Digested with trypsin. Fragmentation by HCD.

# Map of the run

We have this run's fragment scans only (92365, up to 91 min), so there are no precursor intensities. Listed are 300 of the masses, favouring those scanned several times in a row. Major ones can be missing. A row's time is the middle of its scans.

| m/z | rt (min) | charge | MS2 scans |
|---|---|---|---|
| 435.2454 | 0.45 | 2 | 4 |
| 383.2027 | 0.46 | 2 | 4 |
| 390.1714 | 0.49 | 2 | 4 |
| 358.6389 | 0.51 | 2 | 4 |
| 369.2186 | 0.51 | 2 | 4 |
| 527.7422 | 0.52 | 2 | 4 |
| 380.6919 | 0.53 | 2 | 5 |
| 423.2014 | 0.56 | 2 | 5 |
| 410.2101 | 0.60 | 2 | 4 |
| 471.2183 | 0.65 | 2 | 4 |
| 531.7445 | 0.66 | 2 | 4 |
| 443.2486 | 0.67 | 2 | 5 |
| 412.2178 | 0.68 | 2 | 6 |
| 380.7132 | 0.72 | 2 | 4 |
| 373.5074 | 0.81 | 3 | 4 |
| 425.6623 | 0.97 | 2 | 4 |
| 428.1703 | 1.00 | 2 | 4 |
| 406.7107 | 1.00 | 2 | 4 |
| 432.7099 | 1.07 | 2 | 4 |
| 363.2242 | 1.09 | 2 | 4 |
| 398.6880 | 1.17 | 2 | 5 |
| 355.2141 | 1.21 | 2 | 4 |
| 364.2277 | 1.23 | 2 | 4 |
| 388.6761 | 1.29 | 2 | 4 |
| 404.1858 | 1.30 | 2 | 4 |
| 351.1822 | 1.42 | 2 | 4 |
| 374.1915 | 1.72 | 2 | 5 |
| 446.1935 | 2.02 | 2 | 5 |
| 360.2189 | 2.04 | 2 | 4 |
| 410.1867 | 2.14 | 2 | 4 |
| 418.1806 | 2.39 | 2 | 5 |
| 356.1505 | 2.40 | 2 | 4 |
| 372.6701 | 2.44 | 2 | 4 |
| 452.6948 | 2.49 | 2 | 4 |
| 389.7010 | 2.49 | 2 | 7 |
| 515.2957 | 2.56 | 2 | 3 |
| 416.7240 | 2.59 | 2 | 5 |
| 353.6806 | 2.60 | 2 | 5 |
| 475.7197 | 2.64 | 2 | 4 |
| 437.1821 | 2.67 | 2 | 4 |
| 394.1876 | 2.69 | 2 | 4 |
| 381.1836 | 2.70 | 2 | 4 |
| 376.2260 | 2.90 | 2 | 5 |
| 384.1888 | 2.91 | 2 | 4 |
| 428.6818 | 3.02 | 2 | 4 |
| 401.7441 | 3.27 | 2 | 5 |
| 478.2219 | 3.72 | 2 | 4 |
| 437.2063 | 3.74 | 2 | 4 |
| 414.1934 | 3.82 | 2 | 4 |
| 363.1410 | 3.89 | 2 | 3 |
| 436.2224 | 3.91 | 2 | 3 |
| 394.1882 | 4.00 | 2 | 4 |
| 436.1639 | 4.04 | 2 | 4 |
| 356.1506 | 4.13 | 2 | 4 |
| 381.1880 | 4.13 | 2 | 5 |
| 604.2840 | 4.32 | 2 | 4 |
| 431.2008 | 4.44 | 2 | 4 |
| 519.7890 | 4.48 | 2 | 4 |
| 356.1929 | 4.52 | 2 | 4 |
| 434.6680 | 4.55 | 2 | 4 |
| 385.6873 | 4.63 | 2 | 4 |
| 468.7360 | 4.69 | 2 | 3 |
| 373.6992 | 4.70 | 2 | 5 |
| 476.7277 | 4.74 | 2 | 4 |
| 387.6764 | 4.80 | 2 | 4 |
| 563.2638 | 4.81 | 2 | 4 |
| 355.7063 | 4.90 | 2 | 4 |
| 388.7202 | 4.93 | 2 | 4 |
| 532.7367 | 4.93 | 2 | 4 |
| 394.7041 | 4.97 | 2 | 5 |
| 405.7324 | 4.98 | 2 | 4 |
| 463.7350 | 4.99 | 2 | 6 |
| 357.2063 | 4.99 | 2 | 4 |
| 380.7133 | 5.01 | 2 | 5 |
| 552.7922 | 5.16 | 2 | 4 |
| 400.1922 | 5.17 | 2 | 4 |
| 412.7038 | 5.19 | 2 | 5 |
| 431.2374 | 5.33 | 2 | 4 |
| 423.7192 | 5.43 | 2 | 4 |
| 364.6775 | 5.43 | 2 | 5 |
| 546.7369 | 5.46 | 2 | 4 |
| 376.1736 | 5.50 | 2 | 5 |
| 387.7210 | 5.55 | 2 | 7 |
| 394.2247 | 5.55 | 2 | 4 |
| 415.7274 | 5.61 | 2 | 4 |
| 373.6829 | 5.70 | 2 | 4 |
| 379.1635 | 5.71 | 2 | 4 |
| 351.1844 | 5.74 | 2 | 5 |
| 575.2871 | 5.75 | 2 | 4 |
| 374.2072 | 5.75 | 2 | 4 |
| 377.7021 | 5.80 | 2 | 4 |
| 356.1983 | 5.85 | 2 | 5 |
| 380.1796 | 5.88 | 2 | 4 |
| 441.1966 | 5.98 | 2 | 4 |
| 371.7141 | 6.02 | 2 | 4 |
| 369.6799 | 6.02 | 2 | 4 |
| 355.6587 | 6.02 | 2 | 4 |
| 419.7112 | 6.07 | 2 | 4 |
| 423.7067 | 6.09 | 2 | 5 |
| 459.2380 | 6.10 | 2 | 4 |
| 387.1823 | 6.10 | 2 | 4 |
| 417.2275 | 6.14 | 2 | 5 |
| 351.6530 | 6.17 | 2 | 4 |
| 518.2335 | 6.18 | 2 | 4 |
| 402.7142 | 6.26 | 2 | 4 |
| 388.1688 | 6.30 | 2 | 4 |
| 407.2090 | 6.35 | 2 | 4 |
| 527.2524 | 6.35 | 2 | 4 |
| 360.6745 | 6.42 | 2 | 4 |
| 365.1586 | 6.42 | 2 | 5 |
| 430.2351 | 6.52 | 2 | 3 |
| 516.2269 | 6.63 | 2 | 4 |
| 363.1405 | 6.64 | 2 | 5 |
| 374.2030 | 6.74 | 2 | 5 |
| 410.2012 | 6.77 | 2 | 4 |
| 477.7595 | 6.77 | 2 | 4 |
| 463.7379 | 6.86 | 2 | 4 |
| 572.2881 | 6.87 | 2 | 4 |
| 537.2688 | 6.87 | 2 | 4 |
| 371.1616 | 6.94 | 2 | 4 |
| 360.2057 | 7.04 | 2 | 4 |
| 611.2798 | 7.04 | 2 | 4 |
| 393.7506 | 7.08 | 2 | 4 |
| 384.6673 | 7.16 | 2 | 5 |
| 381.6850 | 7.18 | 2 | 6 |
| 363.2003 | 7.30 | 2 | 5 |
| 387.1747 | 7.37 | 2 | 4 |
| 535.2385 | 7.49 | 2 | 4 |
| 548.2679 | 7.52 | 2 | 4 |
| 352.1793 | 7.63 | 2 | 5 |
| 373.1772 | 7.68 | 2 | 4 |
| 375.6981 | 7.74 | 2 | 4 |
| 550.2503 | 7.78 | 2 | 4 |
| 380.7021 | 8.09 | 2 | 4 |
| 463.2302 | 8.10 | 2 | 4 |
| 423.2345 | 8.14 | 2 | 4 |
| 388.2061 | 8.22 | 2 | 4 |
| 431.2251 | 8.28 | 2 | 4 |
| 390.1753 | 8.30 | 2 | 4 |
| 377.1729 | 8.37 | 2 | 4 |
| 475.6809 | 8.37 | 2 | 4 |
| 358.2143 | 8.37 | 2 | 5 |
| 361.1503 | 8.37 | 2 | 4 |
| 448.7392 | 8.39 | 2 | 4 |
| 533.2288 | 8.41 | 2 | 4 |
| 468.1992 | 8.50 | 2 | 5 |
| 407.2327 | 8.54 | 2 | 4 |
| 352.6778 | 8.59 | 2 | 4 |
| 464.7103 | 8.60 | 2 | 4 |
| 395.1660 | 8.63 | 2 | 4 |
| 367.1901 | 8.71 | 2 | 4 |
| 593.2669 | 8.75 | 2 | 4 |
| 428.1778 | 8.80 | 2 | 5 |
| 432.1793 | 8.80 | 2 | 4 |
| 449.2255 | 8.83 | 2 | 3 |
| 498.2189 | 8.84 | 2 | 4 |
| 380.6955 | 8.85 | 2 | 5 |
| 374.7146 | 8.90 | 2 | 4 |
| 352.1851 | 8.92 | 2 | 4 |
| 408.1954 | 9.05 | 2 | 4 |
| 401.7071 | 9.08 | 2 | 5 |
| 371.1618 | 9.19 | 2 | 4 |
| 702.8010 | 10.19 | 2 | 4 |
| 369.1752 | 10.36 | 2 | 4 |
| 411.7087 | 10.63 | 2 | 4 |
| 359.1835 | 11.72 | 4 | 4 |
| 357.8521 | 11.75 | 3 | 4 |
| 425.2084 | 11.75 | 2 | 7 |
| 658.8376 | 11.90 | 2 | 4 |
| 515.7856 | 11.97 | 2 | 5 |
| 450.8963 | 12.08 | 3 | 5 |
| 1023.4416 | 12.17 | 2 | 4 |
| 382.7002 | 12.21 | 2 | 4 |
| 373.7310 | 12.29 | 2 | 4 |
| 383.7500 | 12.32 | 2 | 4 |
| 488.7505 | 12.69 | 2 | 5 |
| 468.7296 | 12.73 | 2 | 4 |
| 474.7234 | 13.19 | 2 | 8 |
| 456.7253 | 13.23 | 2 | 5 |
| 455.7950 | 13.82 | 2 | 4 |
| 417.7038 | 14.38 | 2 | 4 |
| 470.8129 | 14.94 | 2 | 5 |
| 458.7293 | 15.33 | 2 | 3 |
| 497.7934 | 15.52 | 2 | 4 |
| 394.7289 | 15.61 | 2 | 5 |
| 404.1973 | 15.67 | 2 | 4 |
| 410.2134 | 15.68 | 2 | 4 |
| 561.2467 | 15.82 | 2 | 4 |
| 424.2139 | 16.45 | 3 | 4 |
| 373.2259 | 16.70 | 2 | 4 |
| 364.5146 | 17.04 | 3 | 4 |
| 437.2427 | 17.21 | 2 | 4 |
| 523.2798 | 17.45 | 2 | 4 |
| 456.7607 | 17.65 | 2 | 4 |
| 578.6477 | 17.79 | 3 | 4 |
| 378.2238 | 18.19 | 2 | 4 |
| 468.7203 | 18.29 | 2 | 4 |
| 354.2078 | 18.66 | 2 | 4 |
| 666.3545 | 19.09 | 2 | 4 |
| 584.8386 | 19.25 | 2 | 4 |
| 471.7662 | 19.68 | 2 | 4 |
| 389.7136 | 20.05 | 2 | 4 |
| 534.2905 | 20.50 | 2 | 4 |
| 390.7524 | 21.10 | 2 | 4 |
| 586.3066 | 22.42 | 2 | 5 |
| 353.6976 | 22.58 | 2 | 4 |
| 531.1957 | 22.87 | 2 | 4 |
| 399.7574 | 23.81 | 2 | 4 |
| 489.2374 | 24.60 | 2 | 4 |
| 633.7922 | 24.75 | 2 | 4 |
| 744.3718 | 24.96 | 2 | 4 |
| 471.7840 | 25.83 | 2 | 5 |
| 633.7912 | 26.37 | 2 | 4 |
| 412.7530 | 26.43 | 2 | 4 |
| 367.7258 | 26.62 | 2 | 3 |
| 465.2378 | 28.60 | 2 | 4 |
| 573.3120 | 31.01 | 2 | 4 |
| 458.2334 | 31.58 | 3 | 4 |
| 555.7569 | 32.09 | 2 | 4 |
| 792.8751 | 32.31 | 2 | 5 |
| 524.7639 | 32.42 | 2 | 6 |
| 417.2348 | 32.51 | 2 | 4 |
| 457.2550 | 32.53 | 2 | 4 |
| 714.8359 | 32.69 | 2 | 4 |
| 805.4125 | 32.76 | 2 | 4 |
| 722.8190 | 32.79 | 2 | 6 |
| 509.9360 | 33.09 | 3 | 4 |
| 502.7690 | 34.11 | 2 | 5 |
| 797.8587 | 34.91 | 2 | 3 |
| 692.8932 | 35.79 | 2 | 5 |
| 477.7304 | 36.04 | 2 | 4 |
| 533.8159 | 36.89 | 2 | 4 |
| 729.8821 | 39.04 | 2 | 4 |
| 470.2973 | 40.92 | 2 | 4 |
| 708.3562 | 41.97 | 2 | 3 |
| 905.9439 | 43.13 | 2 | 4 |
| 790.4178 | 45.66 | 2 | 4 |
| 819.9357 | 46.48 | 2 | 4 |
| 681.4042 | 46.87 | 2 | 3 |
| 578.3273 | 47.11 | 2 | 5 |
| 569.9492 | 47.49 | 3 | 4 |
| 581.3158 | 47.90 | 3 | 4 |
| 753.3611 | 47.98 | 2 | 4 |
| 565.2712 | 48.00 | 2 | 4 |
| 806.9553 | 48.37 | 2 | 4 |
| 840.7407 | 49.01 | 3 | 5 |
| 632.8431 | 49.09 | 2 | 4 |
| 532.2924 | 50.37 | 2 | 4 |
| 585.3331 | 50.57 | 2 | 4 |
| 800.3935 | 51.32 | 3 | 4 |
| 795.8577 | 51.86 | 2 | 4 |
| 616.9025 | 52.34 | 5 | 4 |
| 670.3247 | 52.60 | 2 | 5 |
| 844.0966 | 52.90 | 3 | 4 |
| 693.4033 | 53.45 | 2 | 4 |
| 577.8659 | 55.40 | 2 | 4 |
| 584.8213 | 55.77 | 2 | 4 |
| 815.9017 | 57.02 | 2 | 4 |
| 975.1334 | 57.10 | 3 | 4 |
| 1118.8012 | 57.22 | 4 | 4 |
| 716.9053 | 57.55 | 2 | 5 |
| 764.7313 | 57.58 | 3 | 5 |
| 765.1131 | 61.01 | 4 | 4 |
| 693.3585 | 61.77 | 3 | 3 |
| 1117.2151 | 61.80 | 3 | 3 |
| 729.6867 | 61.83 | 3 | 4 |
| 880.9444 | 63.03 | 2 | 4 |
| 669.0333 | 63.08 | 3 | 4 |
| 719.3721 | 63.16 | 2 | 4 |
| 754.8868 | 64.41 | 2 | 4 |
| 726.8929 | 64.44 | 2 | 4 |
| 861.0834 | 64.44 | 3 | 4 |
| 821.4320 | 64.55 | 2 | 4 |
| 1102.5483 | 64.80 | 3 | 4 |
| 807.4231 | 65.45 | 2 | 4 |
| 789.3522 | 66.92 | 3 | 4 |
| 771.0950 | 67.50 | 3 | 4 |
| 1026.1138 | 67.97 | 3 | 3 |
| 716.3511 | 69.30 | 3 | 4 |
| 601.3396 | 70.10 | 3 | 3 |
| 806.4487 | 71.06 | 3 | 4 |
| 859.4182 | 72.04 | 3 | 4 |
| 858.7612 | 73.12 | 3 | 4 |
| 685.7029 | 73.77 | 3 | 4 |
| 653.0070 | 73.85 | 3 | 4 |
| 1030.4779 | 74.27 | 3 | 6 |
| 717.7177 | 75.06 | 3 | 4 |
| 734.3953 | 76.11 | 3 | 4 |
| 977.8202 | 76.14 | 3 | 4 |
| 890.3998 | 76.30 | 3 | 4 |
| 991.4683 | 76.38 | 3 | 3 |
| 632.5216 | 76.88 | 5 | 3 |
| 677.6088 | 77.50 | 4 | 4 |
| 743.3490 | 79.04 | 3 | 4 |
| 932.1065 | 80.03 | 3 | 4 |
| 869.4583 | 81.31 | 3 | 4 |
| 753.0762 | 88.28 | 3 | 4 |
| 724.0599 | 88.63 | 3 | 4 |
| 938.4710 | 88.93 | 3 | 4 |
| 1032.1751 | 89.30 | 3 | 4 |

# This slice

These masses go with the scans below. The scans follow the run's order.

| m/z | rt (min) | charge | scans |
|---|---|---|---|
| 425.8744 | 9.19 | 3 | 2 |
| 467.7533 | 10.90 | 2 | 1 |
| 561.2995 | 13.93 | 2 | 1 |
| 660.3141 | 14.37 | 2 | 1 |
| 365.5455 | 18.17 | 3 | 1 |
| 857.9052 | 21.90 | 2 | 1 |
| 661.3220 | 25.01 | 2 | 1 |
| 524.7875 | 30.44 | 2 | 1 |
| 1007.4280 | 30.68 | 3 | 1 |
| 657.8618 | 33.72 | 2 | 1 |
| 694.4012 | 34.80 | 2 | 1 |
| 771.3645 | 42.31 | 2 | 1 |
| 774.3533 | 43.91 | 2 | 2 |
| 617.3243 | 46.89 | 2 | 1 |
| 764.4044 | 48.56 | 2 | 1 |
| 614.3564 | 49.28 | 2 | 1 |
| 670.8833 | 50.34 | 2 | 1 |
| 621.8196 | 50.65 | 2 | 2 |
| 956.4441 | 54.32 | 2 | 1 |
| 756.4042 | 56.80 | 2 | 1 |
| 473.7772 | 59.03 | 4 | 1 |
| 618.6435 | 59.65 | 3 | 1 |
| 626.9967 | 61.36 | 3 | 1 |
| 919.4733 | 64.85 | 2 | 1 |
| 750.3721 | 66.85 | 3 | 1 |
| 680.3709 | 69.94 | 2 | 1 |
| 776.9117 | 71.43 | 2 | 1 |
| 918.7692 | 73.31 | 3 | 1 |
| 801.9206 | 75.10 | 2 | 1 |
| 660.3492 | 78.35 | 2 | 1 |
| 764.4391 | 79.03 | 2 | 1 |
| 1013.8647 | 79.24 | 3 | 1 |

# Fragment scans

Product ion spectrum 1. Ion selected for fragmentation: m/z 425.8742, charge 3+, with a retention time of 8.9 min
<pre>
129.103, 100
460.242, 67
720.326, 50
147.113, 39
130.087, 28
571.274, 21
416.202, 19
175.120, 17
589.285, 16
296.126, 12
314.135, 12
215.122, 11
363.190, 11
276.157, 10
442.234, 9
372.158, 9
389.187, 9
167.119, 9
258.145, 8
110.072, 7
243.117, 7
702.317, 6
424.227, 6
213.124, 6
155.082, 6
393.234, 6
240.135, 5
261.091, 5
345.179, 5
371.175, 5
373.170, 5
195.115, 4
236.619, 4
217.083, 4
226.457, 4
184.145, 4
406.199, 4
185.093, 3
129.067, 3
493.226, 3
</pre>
Possible sequences: unknown

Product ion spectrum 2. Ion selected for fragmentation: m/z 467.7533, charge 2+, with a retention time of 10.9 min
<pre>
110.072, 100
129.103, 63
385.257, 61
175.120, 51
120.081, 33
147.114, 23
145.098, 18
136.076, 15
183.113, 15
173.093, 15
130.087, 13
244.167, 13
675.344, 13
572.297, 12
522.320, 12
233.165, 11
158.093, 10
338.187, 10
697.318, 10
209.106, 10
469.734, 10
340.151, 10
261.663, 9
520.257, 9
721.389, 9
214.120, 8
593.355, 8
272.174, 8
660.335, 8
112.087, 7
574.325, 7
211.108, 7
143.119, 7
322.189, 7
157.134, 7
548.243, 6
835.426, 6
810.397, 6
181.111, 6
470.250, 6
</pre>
Possible sequences:
1) VNFSDKPK (0.99)
Ion assignments:
120.081: imm F
129.103: y1-H2O
130.087: y1-NH3
147.114: y1
214.120: b2
244.167: y2
574.325: y5
721.389: y6
835.426: y7

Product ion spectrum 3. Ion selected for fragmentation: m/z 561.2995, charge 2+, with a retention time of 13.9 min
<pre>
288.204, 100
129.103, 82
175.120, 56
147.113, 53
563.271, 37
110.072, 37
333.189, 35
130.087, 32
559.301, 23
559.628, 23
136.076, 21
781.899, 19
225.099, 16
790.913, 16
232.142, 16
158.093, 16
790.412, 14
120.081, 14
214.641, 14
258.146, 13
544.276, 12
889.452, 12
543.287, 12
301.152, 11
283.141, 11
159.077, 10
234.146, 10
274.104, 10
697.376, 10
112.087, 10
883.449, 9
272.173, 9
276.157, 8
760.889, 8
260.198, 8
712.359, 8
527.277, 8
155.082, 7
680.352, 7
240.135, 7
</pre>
Possible sequences: no peptide assigned

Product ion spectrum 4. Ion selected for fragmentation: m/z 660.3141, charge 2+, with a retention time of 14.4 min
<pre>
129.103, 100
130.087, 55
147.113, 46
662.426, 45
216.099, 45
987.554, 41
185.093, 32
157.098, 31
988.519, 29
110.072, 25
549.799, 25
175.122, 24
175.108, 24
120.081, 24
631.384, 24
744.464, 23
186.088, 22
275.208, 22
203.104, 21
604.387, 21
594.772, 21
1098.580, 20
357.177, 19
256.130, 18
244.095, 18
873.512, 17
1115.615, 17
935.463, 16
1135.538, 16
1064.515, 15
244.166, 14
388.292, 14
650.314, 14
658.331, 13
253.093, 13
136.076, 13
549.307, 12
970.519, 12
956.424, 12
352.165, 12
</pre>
Possible sequences:
1) SPAEEEWSTKR (0.90)
Ion assignments:
157.098: a2
175.122: y1
185.093: b2
256.130: b3
935.463: y7
1064.515: y8
1135.538: y9

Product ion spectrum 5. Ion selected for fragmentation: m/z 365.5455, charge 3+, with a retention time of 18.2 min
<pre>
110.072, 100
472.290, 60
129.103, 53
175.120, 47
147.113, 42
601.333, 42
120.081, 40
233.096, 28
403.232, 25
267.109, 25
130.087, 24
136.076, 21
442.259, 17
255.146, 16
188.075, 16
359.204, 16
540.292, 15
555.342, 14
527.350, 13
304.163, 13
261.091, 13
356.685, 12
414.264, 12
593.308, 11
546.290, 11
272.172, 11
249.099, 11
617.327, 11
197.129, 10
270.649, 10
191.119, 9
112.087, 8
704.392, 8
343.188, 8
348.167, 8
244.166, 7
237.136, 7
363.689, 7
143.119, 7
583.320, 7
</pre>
Possible sequences:
1) RWVIHVER (0.99)
Ion assignments:
110.072: imm H
112.087: imm R-NH3
175.120: y1
270.649: y4^2
304.163: y2
343.188: b2
403.232: y3
414.264: a3
442.259: b3
527.350: a4
540.292: y4
555.342: b4

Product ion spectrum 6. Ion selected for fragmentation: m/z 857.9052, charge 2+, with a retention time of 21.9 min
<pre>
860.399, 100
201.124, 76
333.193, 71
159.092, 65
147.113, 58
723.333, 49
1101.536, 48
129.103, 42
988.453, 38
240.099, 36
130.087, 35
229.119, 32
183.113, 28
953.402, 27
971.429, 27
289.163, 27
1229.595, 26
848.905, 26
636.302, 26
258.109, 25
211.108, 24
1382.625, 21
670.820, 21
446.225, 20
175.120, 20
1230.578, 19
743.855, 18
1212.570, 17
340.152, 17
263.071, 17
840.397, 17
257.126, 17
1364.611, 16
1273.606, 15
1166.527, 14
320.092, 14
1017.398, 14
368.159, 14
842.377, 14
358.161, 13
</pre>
Possible sequences:
1) EVEQQLQHSSSEWK (0.99)
Ion assignments:
129.103: y1-H2O
130.087: y1-NH3
147.113: y1
159.092: imm W
201.124: a2
211.108: b2-H2O
229.119: b2
240.099: int EQ-H2O
257.126: int QQ
258.109: int EQ
333.193: y2
340.152: b3-H2O
358.161: b3
636.302: y5
670.820: y11-NH3^2
723.333: y6
743.855: y12^2
842.377: y7-H2O
848.905: p-H2O^2
860.399: y7
971.429: y8-NH3
988.453: y8
1101.536: y9
1212.570: y10-NH3
1229.595: y10
1364.611: b12-H2O
1382.625: b12

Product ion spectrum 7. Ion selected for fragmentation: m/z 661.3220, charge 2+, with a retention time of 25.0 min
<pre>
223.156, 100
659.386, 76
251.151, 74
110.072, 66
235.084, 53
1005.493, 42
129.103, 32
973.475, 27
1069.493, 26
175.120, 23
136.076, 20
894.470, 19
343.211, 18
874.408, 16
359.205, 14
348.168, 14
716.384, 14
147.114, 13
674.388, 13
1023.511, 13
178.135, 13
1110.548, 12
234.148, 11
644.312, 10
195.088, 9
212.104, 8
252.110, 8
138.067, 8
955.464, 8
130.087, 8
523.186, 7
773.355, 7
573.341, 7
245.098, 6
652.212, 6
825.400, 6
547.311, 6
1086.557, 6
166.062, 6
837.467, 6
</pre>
Possible sequences:
1) NPSEGYTTLPSR (0.99)
Ion assignments:
136.076: imm Y
175.120: y1
212.104: b2
359.205: y3
573.341: y5
674.388: y6
894.470: y8
1023.511: y9
1110.548: y10

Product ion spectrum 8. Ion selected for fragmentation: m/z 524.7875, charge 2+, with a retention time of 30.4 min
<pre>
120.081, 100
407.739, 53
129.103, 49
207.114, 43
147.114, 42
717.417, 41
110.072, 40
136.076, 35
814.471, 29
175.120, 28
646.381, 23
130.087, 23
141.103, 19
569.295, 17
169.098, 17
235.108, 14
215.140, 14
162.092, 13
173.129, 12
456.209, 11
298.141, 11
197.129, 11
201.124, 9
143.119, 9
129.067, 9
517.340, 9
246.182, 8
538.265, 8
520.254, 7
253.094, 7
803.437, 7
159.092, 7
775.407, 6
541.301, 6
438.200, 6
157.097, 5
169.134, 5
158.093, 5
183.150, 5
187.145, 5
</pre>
Possible sequences:
1) FSPAESALVK (0.99)
Ion assignments:
120.081: imm F
129.103: y1-H2O
130.087: y1-NH3
141.103: int PA-CO
147.114: y1
169.098: int PA
207.114: a2
235.108: b2
246.182: y2
298.141: int PAE
407.739: y8^2
456.209: int PAESA
517.340: y5
569.295: int PAESAL
646.381: y6
717.417: y7
814.471: y8

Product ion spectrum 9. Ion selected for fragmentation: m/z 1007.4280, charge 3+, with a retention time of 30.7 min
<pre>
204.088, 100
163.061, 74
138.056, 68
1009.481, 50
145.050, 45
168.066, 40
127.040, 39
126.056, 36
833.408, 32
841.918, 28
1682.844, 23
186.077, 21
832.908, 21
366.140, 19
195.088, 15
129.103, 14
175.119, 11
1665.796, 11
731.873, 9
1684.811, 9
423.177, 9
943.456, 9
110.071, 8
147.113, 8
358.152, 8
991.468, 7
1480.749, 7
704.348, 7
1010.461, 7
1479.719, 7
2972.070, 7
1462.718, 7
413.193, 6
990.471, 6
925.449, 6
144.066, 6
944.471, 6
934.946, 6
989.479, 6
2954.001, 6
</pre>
Possible sequences: unassigned

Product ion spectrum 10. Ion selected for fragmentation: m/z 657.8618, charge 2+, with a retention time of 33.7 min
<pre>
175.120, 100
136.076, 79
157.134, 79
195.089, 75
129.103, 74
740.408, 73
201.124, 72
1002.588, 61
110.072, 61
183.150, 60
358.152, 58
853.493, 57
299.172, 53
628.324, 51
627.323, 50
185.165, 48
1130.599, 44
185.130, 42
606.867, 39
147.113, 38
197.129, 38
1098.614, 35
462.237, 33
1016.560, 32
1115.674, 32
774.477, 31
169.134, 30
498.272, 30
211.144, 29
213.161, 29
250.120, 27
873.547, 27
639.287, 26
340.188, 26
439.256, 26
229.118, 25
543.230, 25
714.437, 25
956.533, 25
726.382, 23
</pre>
Possible sequences:
1) AINYLLTHVDR (0.99)
Ion assignments:
110.072: imm H
136.076: imm Y
157.134: a2
175.120: y1
185.130: b2
299.172: b3
462.237: b4
627.323: y5
740.408: y6
853.493: y7
1016.560: y8
1130.599: y9

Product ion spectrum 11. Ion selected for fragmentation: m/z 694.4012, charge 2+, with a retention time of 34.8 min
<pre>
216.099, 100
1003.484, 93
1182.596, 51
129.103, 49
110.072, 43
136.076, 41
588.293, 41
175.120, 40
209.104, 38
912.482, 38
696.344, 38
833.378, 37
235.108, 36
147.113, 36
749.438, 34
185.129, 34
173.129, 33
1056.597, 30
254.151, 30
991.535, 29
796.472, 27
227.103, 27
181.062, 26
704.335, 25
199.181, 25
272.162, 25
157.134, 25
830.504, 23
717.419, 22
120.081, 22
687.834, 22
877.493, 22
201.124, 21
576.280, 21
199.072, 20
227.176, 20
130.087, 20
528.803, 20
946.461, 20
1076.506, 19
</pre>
Possible sequences:
1) ILEVNPDHPIIK (0.50)
2) VTAGGFYRKFIK with an M+1 precursor (0.05)
Ion assignments (best match):
110.072: imm H
129.103: y1-H2O
130.087: y1-NH3
147.113: y1
199.181: a2
227.176: b2
Probably co-isolated: LASIGLENTEANR (2+, m/z 694.36): y1 175.120, b2 185.129, b3 272.162, y6 704.335, y7 833.378, y8 946.461, y9 1003.484

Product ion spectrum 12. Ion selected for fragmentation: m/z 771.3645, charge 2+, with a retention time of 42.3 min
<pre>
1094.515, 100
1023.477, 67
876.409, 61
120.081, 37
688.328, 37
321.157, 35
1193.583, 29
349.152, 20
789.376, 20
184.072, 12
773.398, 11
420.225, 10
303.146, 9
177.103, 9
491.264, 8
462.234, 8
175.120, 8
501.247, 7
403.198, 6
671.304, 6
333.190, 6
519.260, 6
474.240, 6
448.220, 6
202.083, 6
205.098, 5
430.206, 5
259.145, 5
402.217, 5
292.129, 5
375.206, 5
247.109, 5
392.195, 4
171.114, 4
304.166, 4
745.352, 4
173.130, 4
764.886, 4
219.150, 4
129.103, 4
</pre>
Possible sequences:
1) GSGFVAFSTPEEASR (0.99)
Ion assignments:
120.081: imm F
171.114: int VA
175.120: y1
177.103: int GF-CO
184.072: b3-H2O
202.083: b3
205.098: int GF
292.129: int SGF
304.166: int GFV
321.157: a4
333.190: y3
349.152: b4
375.206: int GFVA
420.225: a5
430.206: b5-H2O
448.220: b5
462.234: y4
491.264: a6
501.247: b6-H2O
519.260: b6
671.304: y6-NH3
688.328: y6
789.376: y7
876.409: y8
1023.477: y9
1094.515: y10
1193.583: y11

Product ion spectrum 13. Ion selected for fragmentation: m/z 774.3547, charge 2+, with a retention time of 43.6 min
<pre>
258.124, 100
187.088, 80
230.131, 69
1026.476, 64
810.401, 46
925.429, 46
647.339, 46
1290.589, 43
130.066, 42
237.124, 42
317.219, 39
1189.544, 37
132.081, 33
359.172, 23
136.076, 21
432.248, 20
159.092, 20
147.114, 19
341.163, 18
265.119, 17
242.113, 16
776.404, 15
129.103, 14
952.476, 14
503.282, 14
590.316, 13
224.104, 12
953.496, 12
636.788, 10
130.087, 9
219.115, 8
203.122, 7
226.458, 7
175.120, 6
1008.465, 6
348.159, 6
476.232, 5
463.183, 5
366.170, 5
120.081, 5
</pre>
Possible sequences:
1) AWTYTDYGSADGLK (0.75)
Ion assignments:
129.103: y1-H2O
130.087: y1-NH3
136.076: imm Y
147.114: y1
159.092: imm W
230.131: a2
237.124: int TY-CO
258.124: b2
265.119: int TY
317.219: y3
341.163: b3-H2O
348.159: int TYT-H2O
359.172: b3
366.170: int TYT
432.248: y4
503.282: y5
590.316: y6
636.788: y12-H2O^2
647.339: y7
810.401: y8
925.429: y9
1008.465: y10-H2O
1026.476: y10
1189.544: y11
1290.589: y12

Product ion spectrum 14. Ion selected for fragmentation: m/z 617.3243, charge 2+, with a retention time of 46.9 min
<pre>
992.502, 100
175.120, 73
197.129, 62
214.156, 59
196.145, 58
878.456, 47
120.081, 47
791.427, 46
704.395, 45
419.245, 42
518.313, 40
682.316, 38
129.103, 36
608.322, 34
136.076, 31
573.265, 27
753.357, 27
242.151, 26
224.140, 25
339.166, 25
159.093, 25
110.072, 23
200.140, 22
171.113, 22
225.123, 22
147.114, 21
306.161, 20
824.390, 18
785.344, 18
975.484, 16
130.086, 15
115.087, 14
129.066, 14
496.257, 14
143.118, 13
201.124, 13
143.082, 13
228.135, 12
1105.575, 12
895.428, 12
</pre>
Possible sequences:
1) QLNSSWVLMR (0.99)
Ion assignments:
159.093: imm W
175.120: y1
200.140: int LN-CO
214.156: a2
224.140: b2-H2O
225.123: b2-NH3
228.135: int LN
242.151: b2
306.161: y2
339.166: b3-NH3
419.245: y3
518.313: y4
608.322: p-H2O^2
704.395: y5
791.427: y6
878.456: y7
975.484: y8-NH3
992.502: y8

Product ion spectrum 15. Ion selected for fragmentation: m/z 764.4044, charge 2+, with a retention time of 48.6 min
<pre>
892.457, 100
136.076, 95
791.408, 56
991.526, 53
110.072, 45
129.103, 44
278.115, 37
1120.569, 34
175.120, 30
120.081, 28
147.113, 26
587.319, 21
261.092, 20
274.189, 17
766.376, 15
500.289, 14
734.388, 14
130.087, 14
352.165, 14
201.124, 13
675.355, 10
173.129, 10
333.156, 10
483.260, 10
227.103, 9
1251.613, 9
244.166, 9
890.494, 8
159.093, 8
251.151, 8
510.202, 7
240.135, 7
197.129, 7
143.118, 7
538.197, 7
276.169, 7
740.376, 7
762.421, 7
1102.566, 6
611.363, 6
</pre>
Possible sequences:
1) DVHFQLLPVNM[Oxidation]AK (0.90)
Ion assignments:
110.072: imm H
120.081: imm F
129.103: y1-H2O
130.087: y1-NH3
147.113: y1
201.124: y2-NH3
352.165: b3
675.355: y6
740.376: b6
Probably co-isolated: GGYMEVTGFSPEVR (2+, m/z 764.86): y1 175.120, y2 274.189, b3 278.115, b5 538.197, y6 734.388, y7 791.408, y8 892.457, y9 991.526, y10 1120.569

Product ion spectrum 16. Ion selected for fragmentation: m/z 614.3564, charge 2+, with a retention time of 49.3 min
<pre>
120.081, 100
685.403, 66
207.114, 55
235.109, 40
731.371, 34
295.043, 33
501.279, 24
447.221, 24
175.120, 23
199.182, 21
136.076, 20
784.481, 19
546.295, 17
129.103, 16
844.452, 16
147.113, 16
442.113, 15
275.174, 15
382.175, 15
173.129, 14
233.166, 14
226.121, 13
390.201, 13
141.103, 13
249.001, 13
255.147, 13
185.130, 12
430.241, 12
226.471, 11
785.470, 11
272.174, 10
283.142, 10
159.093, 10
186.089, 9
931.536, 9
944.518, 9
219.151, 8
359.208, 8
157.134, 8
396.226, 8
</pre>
Possible sequences:
1) ALVAEVVGNLSR (0.90)
Ion assignments:
157.134: a2
175.120: y1
185.130: b2
546.295: y5
944.518: y9

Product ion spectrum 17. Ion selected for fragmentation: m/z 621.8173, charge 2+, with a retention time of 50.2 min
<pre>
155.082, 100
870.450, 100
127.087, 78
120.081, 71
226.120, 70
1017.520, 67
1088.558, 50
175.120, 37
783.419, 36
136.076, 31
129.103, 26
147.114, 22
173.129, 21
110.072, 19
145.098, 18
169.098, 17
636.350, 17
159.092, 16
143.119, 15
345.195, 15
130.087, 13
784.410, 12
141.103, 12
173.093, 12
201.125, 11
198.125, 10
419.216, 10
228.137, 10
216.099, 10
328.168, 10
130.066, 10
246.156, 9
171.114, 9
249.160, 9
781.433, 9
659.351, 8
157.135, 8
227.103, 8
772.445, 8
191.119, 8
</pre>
Possible sequences:
1) GPAFSFNYIAR (0.99)
Ion assignments:
120.081: imm F
127.087: a2
136.076: imm Y
141.103: int PA-CO
155.082: b2
169.098: int PA
175.120: y1
198.125: a3
226.120: b3
246.156: y2
636.350: y5
783.419: y6
870.450: y7
1017.520: y8
1088.558: y9

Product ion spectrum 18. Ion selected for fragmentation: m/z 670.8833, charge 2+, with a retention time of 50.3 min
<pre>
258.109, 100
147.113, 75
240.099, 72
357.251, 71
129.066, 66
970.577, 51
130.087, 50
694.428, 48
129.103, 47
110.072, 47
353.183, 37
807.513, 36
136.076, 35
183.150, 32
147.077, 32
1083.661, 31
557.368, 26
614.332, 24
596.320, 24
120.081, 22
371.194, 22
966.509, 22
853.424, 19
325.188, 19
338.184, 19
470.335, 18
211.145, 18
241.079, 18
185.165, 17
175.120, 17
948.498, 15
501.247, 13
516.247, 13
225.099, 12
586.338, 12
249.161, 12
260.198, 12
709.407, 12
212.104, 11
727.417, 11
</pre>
Possible sequences:
1) EQIYLHSLPIK (0.99)
Ion assignments:
110.072: imm H
129.103: y1-H2O
130.087: y1-NH3
136.076: imm Y
147.113: y1
183.150: int LP-CO
211.145: int LP
225.099: int HS
240.099: b2-H2O
258.109: b2
260.198: y2
338.184: int LHS
353.183: b3-H2O
357.251: y3
371.194: b3
470.335: y4
501.247: int YLHS
516.247: b4-H2O
557.368: y5
694.428: y6
807.513: y7
853.424: b7-H2O
966.509: b8-H2O
970.577: y8
1083.661: y9

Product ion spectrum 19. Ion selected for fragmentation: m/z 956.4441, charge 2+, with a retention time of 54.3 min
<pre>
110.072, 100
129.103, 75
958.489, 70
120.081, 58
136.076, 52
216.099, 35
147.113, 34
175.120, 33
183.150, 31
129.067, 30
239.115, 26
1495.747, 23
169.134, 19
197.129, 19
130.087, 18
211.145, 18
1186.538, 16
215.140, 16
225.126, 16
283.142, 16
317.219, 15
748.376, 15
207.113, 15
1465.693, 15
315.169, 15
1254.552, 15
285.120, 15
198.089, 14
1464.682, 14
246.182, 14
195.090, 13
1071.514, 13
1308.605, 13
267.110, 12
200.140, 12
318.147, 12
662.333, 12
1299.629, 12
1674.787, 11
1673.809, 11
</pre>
Possible sequences:
1) HTAFFSNYSPQFYFR (0.40)
Ion assignments:
110.072: imm H
120.081: imm F
136.076: imm Y
175.120: y1
239.115: b2
1308.605: y10

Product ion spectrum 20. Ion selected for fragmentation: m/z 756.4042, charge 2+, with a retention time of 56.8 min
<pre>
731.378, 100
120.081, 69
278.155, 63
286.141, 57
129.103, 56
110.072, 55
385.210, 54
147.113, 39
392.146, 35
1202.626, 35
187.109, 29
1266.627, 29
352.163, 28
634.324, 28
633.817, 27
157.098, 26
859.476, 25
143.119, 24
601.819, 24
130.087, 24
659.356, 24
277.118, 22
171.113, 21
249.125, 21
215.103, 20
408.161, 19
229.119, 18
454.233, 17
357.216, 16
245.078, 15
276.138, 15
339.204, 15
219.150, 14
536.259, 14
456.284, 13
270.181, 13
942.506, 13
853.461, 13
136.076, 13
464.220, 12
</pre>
Relative to scan 15, this peptide measures about 16.00 Da lighter. Shared peaks include that scan's b3 and y1. Shifted by that mass: scan 15's y6 to 659.356.
Possible sequences:
1) DVHFQLLPVNMAK (0.90)
Ion assignments:
110.072: imm H
120.081: imm F
129.103: y1-H2O
130.087: y1-NH3
147.113: y1
187.109: a2
215.103: b2
352.163: b3
659.356: y6
853.461: b7
Probably co-isolated: VGLDVFEDEPYM[Oxidation]KPGLADMK (3+, m/z 757.36): b2 157.098, b3 270.181, y2 278.155, b4 385.210, y4 464.220, y6 634.324, y7 731.378, y8 859.476, y11 1266.627

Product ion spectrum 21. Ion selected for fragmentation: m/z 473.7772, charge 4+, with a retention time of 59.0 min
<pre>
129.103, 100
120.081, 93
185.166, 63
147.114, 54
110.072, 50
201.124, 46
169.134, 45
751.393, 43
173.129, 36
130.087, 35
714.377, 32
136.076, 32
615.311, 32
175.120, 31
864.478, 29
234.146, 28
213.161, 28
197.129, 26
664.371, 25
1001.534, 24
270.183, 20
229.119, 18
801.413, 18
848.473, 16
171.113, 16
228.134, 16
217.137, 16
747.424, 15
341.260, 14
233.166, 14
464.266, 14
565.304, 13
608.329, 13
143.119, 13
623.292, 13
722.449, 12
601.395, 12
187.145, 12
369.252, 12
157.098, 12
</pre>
Possible sequences:
1) LVGVPVINVHIWFDRK (0.99)
Ion assignments:
110.072: imm H
120.081: imm F
129.103: y1-H2O
130.087: y1-NH3
147.114: y1
157.098: int VG
169.134: int VP-CO
185.166: a2
197.129: int VP
213.161: b2
228.134: int IN
270.183: b3
369.252: b4
464.266: int INVH
664.371: y10^2
751.393: y5
864.478: y6
1001.534: y7

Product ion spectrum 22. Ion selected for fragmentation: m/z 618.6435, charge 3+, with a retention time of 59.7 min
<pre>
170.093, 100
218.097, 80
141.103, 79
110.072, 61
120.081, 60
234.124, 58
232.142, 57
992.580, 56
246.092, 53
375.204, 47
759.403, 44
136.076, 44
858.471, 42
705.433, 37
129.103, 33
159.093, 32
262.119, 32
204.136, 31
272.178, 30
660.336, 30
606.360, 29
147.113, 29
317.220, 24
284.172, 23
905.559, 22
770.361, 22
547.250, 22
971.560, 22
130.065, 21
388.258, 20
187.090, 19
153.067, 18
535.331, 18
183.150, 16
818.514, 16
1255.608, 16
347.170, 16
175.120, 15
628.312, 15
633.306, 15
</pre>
Possible sequences:
1) LWDALTGDVLHSFDHK (0.90)
Ion assignments:
110.072: imm H
120.081: imm F
129.103: y1-H2O
147.113: y1
159.093: imm W
272.178: a2
284.172: y2
628.312: y11^2
633.306: y5
770.361: y6
1255.608: y11
Probably co-isolated: NMSSLVAFAIGK (2+, m/z 619.33): y2 204.136, b2 246.092, y3 317.220, y4 388.258, y6 606.360, y7 705.433, y8 818.514, y10 992.580

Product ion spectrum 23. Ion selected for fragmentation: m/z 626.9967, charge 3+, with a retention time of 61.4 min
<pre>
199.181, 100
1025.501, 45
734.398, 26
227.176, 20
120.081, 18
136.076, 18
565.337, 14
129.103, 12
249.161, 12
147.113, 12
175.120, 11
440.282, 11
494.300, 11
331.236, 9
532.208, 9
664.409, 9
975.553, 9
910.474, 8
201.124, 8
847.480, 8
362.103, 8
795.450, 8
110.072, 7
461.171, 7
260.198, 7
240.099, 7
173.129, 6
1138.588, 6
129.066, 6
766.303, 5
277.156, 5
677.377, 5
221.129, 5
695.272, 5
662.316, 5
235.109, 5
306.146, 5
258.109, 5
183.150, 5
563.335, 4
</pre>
Possible sequences:
1) LYEQQIEQLGNFQLR (0.99)
Ion assignments:
120.081: imm F
136.076: imm Y
175.120: y1
249.161: a2
277.156: b2
563.335: y4
662.316: b5
677.377: y5
734.398: y6
847.480: y7
975.553: y8
Probably co-isolated: LIDDMVAYALK (2+, m/z 626.34): y1 147.113, b2 227.176, y2 260.198, y3 331.236, y4 494.300, y5 565.337, y6 664.409, y7 795.450, y8 910.474, y9 1025.501, y10 1138.588

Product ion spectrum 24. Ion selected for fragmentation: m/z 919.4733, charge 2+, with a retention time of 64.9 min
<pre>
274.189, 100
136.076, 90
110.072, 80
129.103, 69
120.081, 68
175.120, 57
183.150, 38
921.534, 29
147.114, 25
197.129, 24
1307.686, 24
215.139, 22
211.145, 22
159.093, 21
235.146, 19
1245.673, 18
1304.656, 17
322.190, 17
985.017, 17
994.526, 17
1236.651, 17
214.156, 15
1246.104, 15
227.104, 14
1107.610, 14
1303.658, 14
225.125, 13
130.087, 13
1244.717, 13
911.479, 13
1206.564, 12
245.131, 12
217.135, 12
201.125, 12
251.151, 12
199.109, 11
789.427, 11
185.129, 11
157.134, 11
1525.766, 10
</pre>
Possible sequences:
1) LAQSMAELDEVVLTYR (0.90)
Ion assignments:
136.076: imm Y
157.134: a2
175.120: y1
185.129: b2
994.526: y8
1107.610: y9
1236.651: y10
1307.686: y11
1525.766: y13

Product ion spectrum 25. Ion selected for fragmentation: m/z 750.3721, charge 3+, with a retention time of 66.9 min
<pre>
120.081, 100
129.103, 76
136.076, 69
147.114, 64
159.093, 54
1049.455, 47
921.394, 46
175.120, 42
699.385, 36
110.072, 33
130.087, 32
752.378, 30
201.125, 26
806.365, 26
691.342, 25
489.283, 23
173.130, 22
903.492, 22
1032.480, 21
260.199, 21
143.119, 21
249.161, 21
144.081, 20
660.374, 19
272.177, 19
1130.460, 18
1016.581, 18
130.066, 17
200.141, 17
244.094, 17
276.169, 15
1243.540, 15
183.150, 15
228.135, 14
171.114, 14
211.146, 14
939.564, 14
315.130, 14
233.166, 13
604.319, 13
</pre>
Possible sequences:
1) IYGLNVLAQDIQDDSDNVTR (0.90)
Ion assignments:
136.076: imm Y
175.120: y1
249.161: a2
276.169: y2
315.130: int AQD
489.283: y4
660.374: b6
691.342: y6
806.365: y7
921.394: y8
1049.455: y9

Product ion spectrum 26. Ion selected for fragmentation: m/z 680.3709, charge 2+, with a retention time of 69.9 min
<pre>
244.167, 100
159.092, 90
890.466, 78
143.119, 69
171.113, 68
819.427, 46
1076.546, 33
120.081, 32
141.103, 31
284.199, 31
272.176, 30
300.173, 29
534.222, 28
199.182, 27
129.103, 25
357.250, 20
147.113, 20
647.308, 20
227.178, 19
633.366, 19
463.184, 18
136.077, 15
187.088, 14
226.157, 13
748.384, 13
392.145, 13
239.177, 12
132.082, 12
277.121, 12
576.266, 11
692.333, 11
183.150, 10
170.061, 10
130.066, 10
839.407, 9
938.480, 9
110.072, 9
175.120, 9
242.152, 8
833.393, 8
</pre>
Possible sequences:
1) GILWAADFELPK (0.99)
Ion assignments:
120.081: imm F
129.103: y1-H2O
143.119: a2
147.113: y1
159.092: imm W
171.113: b2
199.182: int IL-CO
226.157: y2-H2O
227.178: int IL
244.167: y2
272.176: int LW-CO
277.121: int FE
284.199: b3
300.173: int LW
357.250: y3
392.145: int DFE
463.184: int ADFE
633.366: y5
748.384: y6
819.427: y7
890.466: y8
1076.546: y9

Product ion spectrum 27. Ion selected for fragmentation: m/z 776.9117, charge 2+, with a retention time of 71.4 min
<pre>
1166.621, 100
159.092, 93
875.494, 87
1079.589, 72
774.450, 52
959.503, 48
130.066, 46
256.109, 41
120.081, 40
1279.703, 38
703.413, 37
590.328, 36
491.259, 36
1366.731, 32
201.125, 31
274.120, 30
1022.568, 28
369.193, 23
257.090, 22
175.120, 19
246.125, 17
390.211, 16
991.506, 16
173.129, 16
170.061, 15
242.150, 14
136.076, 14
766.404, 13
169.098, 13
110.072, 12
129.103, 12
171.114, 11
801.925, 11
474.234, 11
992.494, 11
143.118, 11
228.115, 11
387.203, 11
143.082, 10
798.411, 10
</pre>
Possible sequences:
1) WSLSGFTALVTGGTR (0.99)
Ion assignments:
120.081: imm F
159.092: imm W
173.129: int SL-CO
175.120: y1
201.125: int SL
246.125: a2
256.109: b2-H2O
274.120: b2
369.193: b3-H2O
387.203: b3
390.211: y4
474.234: b4
491.259: y5
590.328: y6
703.413: y7
774.450: y8
875.494: y9
1022.568: y10
1079.589: y11
1166.621: y12
1279.703: y13
1366.731: y14

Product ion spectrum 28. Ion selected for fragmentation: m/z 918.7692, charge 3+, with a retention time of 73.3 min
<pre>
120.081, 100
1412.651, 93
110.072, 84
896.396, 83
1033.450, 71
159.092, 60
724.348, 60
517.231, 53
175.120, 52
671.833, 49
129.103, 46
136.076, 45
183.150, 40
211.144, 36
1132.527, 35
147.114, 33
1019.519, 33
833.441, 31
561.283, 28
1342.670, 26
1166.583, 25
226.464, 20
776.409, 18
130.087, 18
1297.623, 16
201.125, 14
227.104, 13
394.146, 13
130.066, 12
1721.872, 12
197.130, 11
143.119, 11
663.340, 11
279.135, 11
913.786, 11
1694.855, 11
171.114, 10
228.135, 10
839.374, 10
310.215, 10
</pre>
Possible sequences:
1) RVEFMLGWFMDPIVHGDYPASMR (0.99)
Ion assignments:
110.072: imm H
120.081: imm F
136.076: imm Y
143.119: int LG-CO
159.092: imm W
171.114: int LG
175.120: y1
183.150: int PI-CO
211.144: int PI
310.215: int PIV
394.146: int FMD
517.231: y9^2
561.283: y5
663.340: b5
671.833: y12^2
724.348: y6
776.409: b6
833.441: b7
839.374: y7
896.396: y8
1019.519: b8
1033.450: y9
1132.527: y10
1166.583: b9
1297.623: b10
1342.670: y12
1412.651: b11
1721.872: b14

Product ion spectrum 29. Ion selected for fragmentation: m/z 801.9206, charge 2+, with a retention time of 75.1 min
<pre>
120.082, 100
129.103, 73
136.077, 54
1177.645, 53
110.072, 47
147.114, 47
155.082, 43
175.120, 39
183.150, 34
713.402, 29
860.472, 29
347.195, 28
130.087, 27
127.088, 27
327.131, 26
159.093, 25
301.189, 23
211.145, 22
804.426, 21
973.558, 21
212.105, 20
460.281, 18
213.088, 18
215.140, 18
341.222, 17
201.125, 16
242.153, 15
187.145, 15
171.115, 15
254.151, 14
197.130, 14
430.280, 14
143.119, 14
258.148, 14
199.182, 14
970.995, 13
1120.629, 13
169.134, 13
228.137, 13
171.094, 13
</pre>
Possible sequences:
1) DPNVGFLFPADAIAR (0.99)
Ion assignments:
120.082: imm F
175.120: y1
213.088: b2
327.131: b3
430.280: y4
713.402: y7
860.472: y8
973.558: y9
1120.629: y10
1177.645: y11

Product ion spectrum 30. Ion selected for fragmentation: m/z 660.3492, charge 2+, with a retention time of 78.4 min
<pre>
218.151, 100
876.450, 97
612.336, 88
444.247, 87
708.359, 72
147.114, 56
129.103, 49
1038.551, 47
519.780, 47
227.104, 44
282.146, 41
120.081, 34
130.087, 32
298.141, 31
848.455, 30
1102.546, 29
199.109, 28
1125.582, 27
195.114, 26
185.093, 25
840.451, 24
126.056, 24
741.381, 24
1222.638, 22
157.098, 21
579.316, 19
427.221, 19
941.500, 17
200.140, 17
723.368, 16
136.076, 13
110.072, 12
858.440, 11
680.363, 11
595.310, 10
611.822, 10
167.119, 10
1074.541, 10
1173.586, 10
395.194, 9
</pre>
Possible sequences:
1) PPSPTVEPAPEAK (0.90)
Ion assignments:
129.103: y1-H2O
130.087: y1-NH3
147.114: y1
157.098: int PS-CO
167.119: a2
185.093: int PS
195.114: b2
199.109: int PT
200.140: y2-H2O
218.151: y2
227.104: int EP
282.146: b3
298.141: int EPA
395.194: int EPAP
427.221: y4-NH3
444.247: y4
519.780: y10^2
579.316: b6
595.310: y6-NH3
611.822: y12^2
612.336: y6
680.363: a7
708.359: b7
723.368: y7-H2O
741.381: y7
840.451: y8
848.455: a9
858.440: b9-H2O
876.450: b9
941.500: y9
1038.551: y10
1102.546: b11
1125.582: y11
1173.586: b12
1222.638: y12

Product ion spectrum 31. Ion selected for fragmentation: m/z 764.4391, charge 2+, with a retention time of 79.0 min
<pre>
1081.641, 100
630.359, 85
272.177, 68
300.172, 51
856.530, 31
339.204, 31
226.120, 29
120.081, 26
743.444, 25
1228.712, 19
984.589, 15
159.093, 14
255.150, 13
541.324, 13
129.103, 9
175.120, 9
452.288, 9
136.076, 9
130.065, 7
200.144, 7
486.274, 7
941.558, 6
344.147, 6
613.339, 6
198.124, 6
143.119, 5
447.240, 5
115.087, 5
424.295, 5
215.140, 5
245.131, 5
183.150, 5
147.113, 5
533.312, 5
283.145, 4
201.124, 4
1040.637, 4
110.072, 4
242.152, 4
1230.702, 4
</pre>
Possible sequences:
1) WLFPQLIPSLSAR (0.99)
Ion assignments:
120.081: imm F
159.093: imm W
175.120: y1
198.124: int PQ-CO
201.124: int SL
226.120: int PQ
242.152: int QL
245.131: int FP
272.177: a2
300.172: b2
339.204: int PQL
447.240: b3
452.288: int PQLI
486.274: int LFPQ
533.312: y5
541.324: y10^2
613.339: y6-NH3
630.359: y6
743.444: y7
856.530: y8
984.589: y9
1081.641: y10
1228.712: y11

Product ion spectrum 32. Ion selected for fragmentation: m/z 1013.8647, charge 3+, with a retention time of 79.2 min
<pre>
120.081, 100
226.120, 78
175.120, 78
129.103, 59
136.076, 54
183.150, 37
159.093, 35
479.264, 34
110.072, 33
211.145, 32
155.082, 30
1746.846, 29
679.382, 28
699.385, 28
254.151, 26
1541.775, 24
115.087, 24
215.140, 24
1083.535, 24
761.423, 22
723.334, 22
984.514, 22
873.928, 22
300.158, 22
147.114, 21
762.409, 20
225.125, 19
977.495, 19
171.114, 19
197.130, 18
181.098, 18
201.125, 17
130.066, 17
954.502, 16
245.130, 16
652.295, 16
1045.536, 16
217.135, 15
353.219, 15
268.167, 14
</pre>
Possible sequences:
1) KEVNNQAAVLGFVGAPFTLASYVVEGGSSK (0.60)
Ion assignments:
120.081: imm F
129.103: y1-H2O
136.076: imm Y
147.114: y1
226.120: int GAP
762.409: y8
954.502: b9
1083.535: y11
1541.775: y15

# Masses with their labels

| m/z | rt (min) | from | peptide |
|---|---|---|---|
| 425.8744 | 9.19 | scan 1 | unlabelled |
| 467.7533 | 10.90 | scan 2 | VNFSDKPK |
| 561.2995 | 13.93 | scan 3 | unlabelled |
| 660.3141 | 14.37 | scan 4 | SPAEEEWSTKR |
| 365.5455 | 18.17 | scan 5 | RWVIHVER |
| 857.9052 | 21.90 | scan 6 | EVEQQLQHSSSEWK |
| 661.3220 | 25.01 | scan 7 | NPSEGYTTLPSR |
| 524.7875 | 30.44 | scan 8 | FSPAESALVK |
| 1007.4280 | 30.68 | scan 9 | unlabelled |
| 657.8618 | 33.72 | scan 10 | AINYLLTHVDR |
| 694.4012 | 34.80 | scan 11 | ILEVNPDHPIIK (uncertain) |
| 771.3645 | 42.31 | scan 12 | GSGFVAFSTPEEASR |
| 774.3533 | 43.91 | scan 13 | AWTYTDYGSADGLK (uncertain) |
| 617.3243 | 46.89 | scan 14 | QLNSSWVLMR |
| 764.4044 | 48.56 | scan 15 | DVHFQLLPVNM[Oxidation]AK |
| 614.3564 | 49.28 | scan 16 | ALVAEVVGNLSR |
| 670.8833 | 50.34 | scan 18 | EQIYLHSLPIK |
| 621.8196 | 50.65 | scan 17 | GPAFSFNYIAR |
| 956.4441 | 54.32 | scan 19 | HTAFFSNYSPQFYFR (only a guess) |
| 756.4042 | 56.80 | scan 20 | DVHFQLLPVNMAK |
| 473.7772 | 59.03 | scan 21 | LVGVPVINVHIWFDRK |
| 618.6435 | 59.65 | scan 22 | LWDALTGDVLHSFDHK |
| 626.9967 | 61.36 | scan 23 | LYEQQIEQLGNFQLR |
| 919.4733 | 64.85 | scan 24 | LAQSMAELDEVVLTYR |
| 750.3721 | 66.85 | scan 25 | IYGLNVLAQDIQDDSDNVTR |
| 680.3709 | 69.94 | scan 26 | GILWAADFELPK |
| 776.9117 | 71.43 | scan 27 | WSLSGFTALVTGGTR |
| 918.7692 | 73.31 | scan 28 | RVEFMLGWFMDPIVHGDYPASMR |
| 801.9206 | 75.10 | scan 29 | DPNVGFLFPADAIAR |
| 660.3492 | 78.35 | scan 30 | PPSPTVEPAPEAK |
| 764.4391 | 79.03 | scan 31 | WLFPQLIPSLSAR |
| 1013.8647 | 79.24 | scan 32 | KEVNNQAAVLGFVGAPFTLASYVVEGGSSK (uncertain) |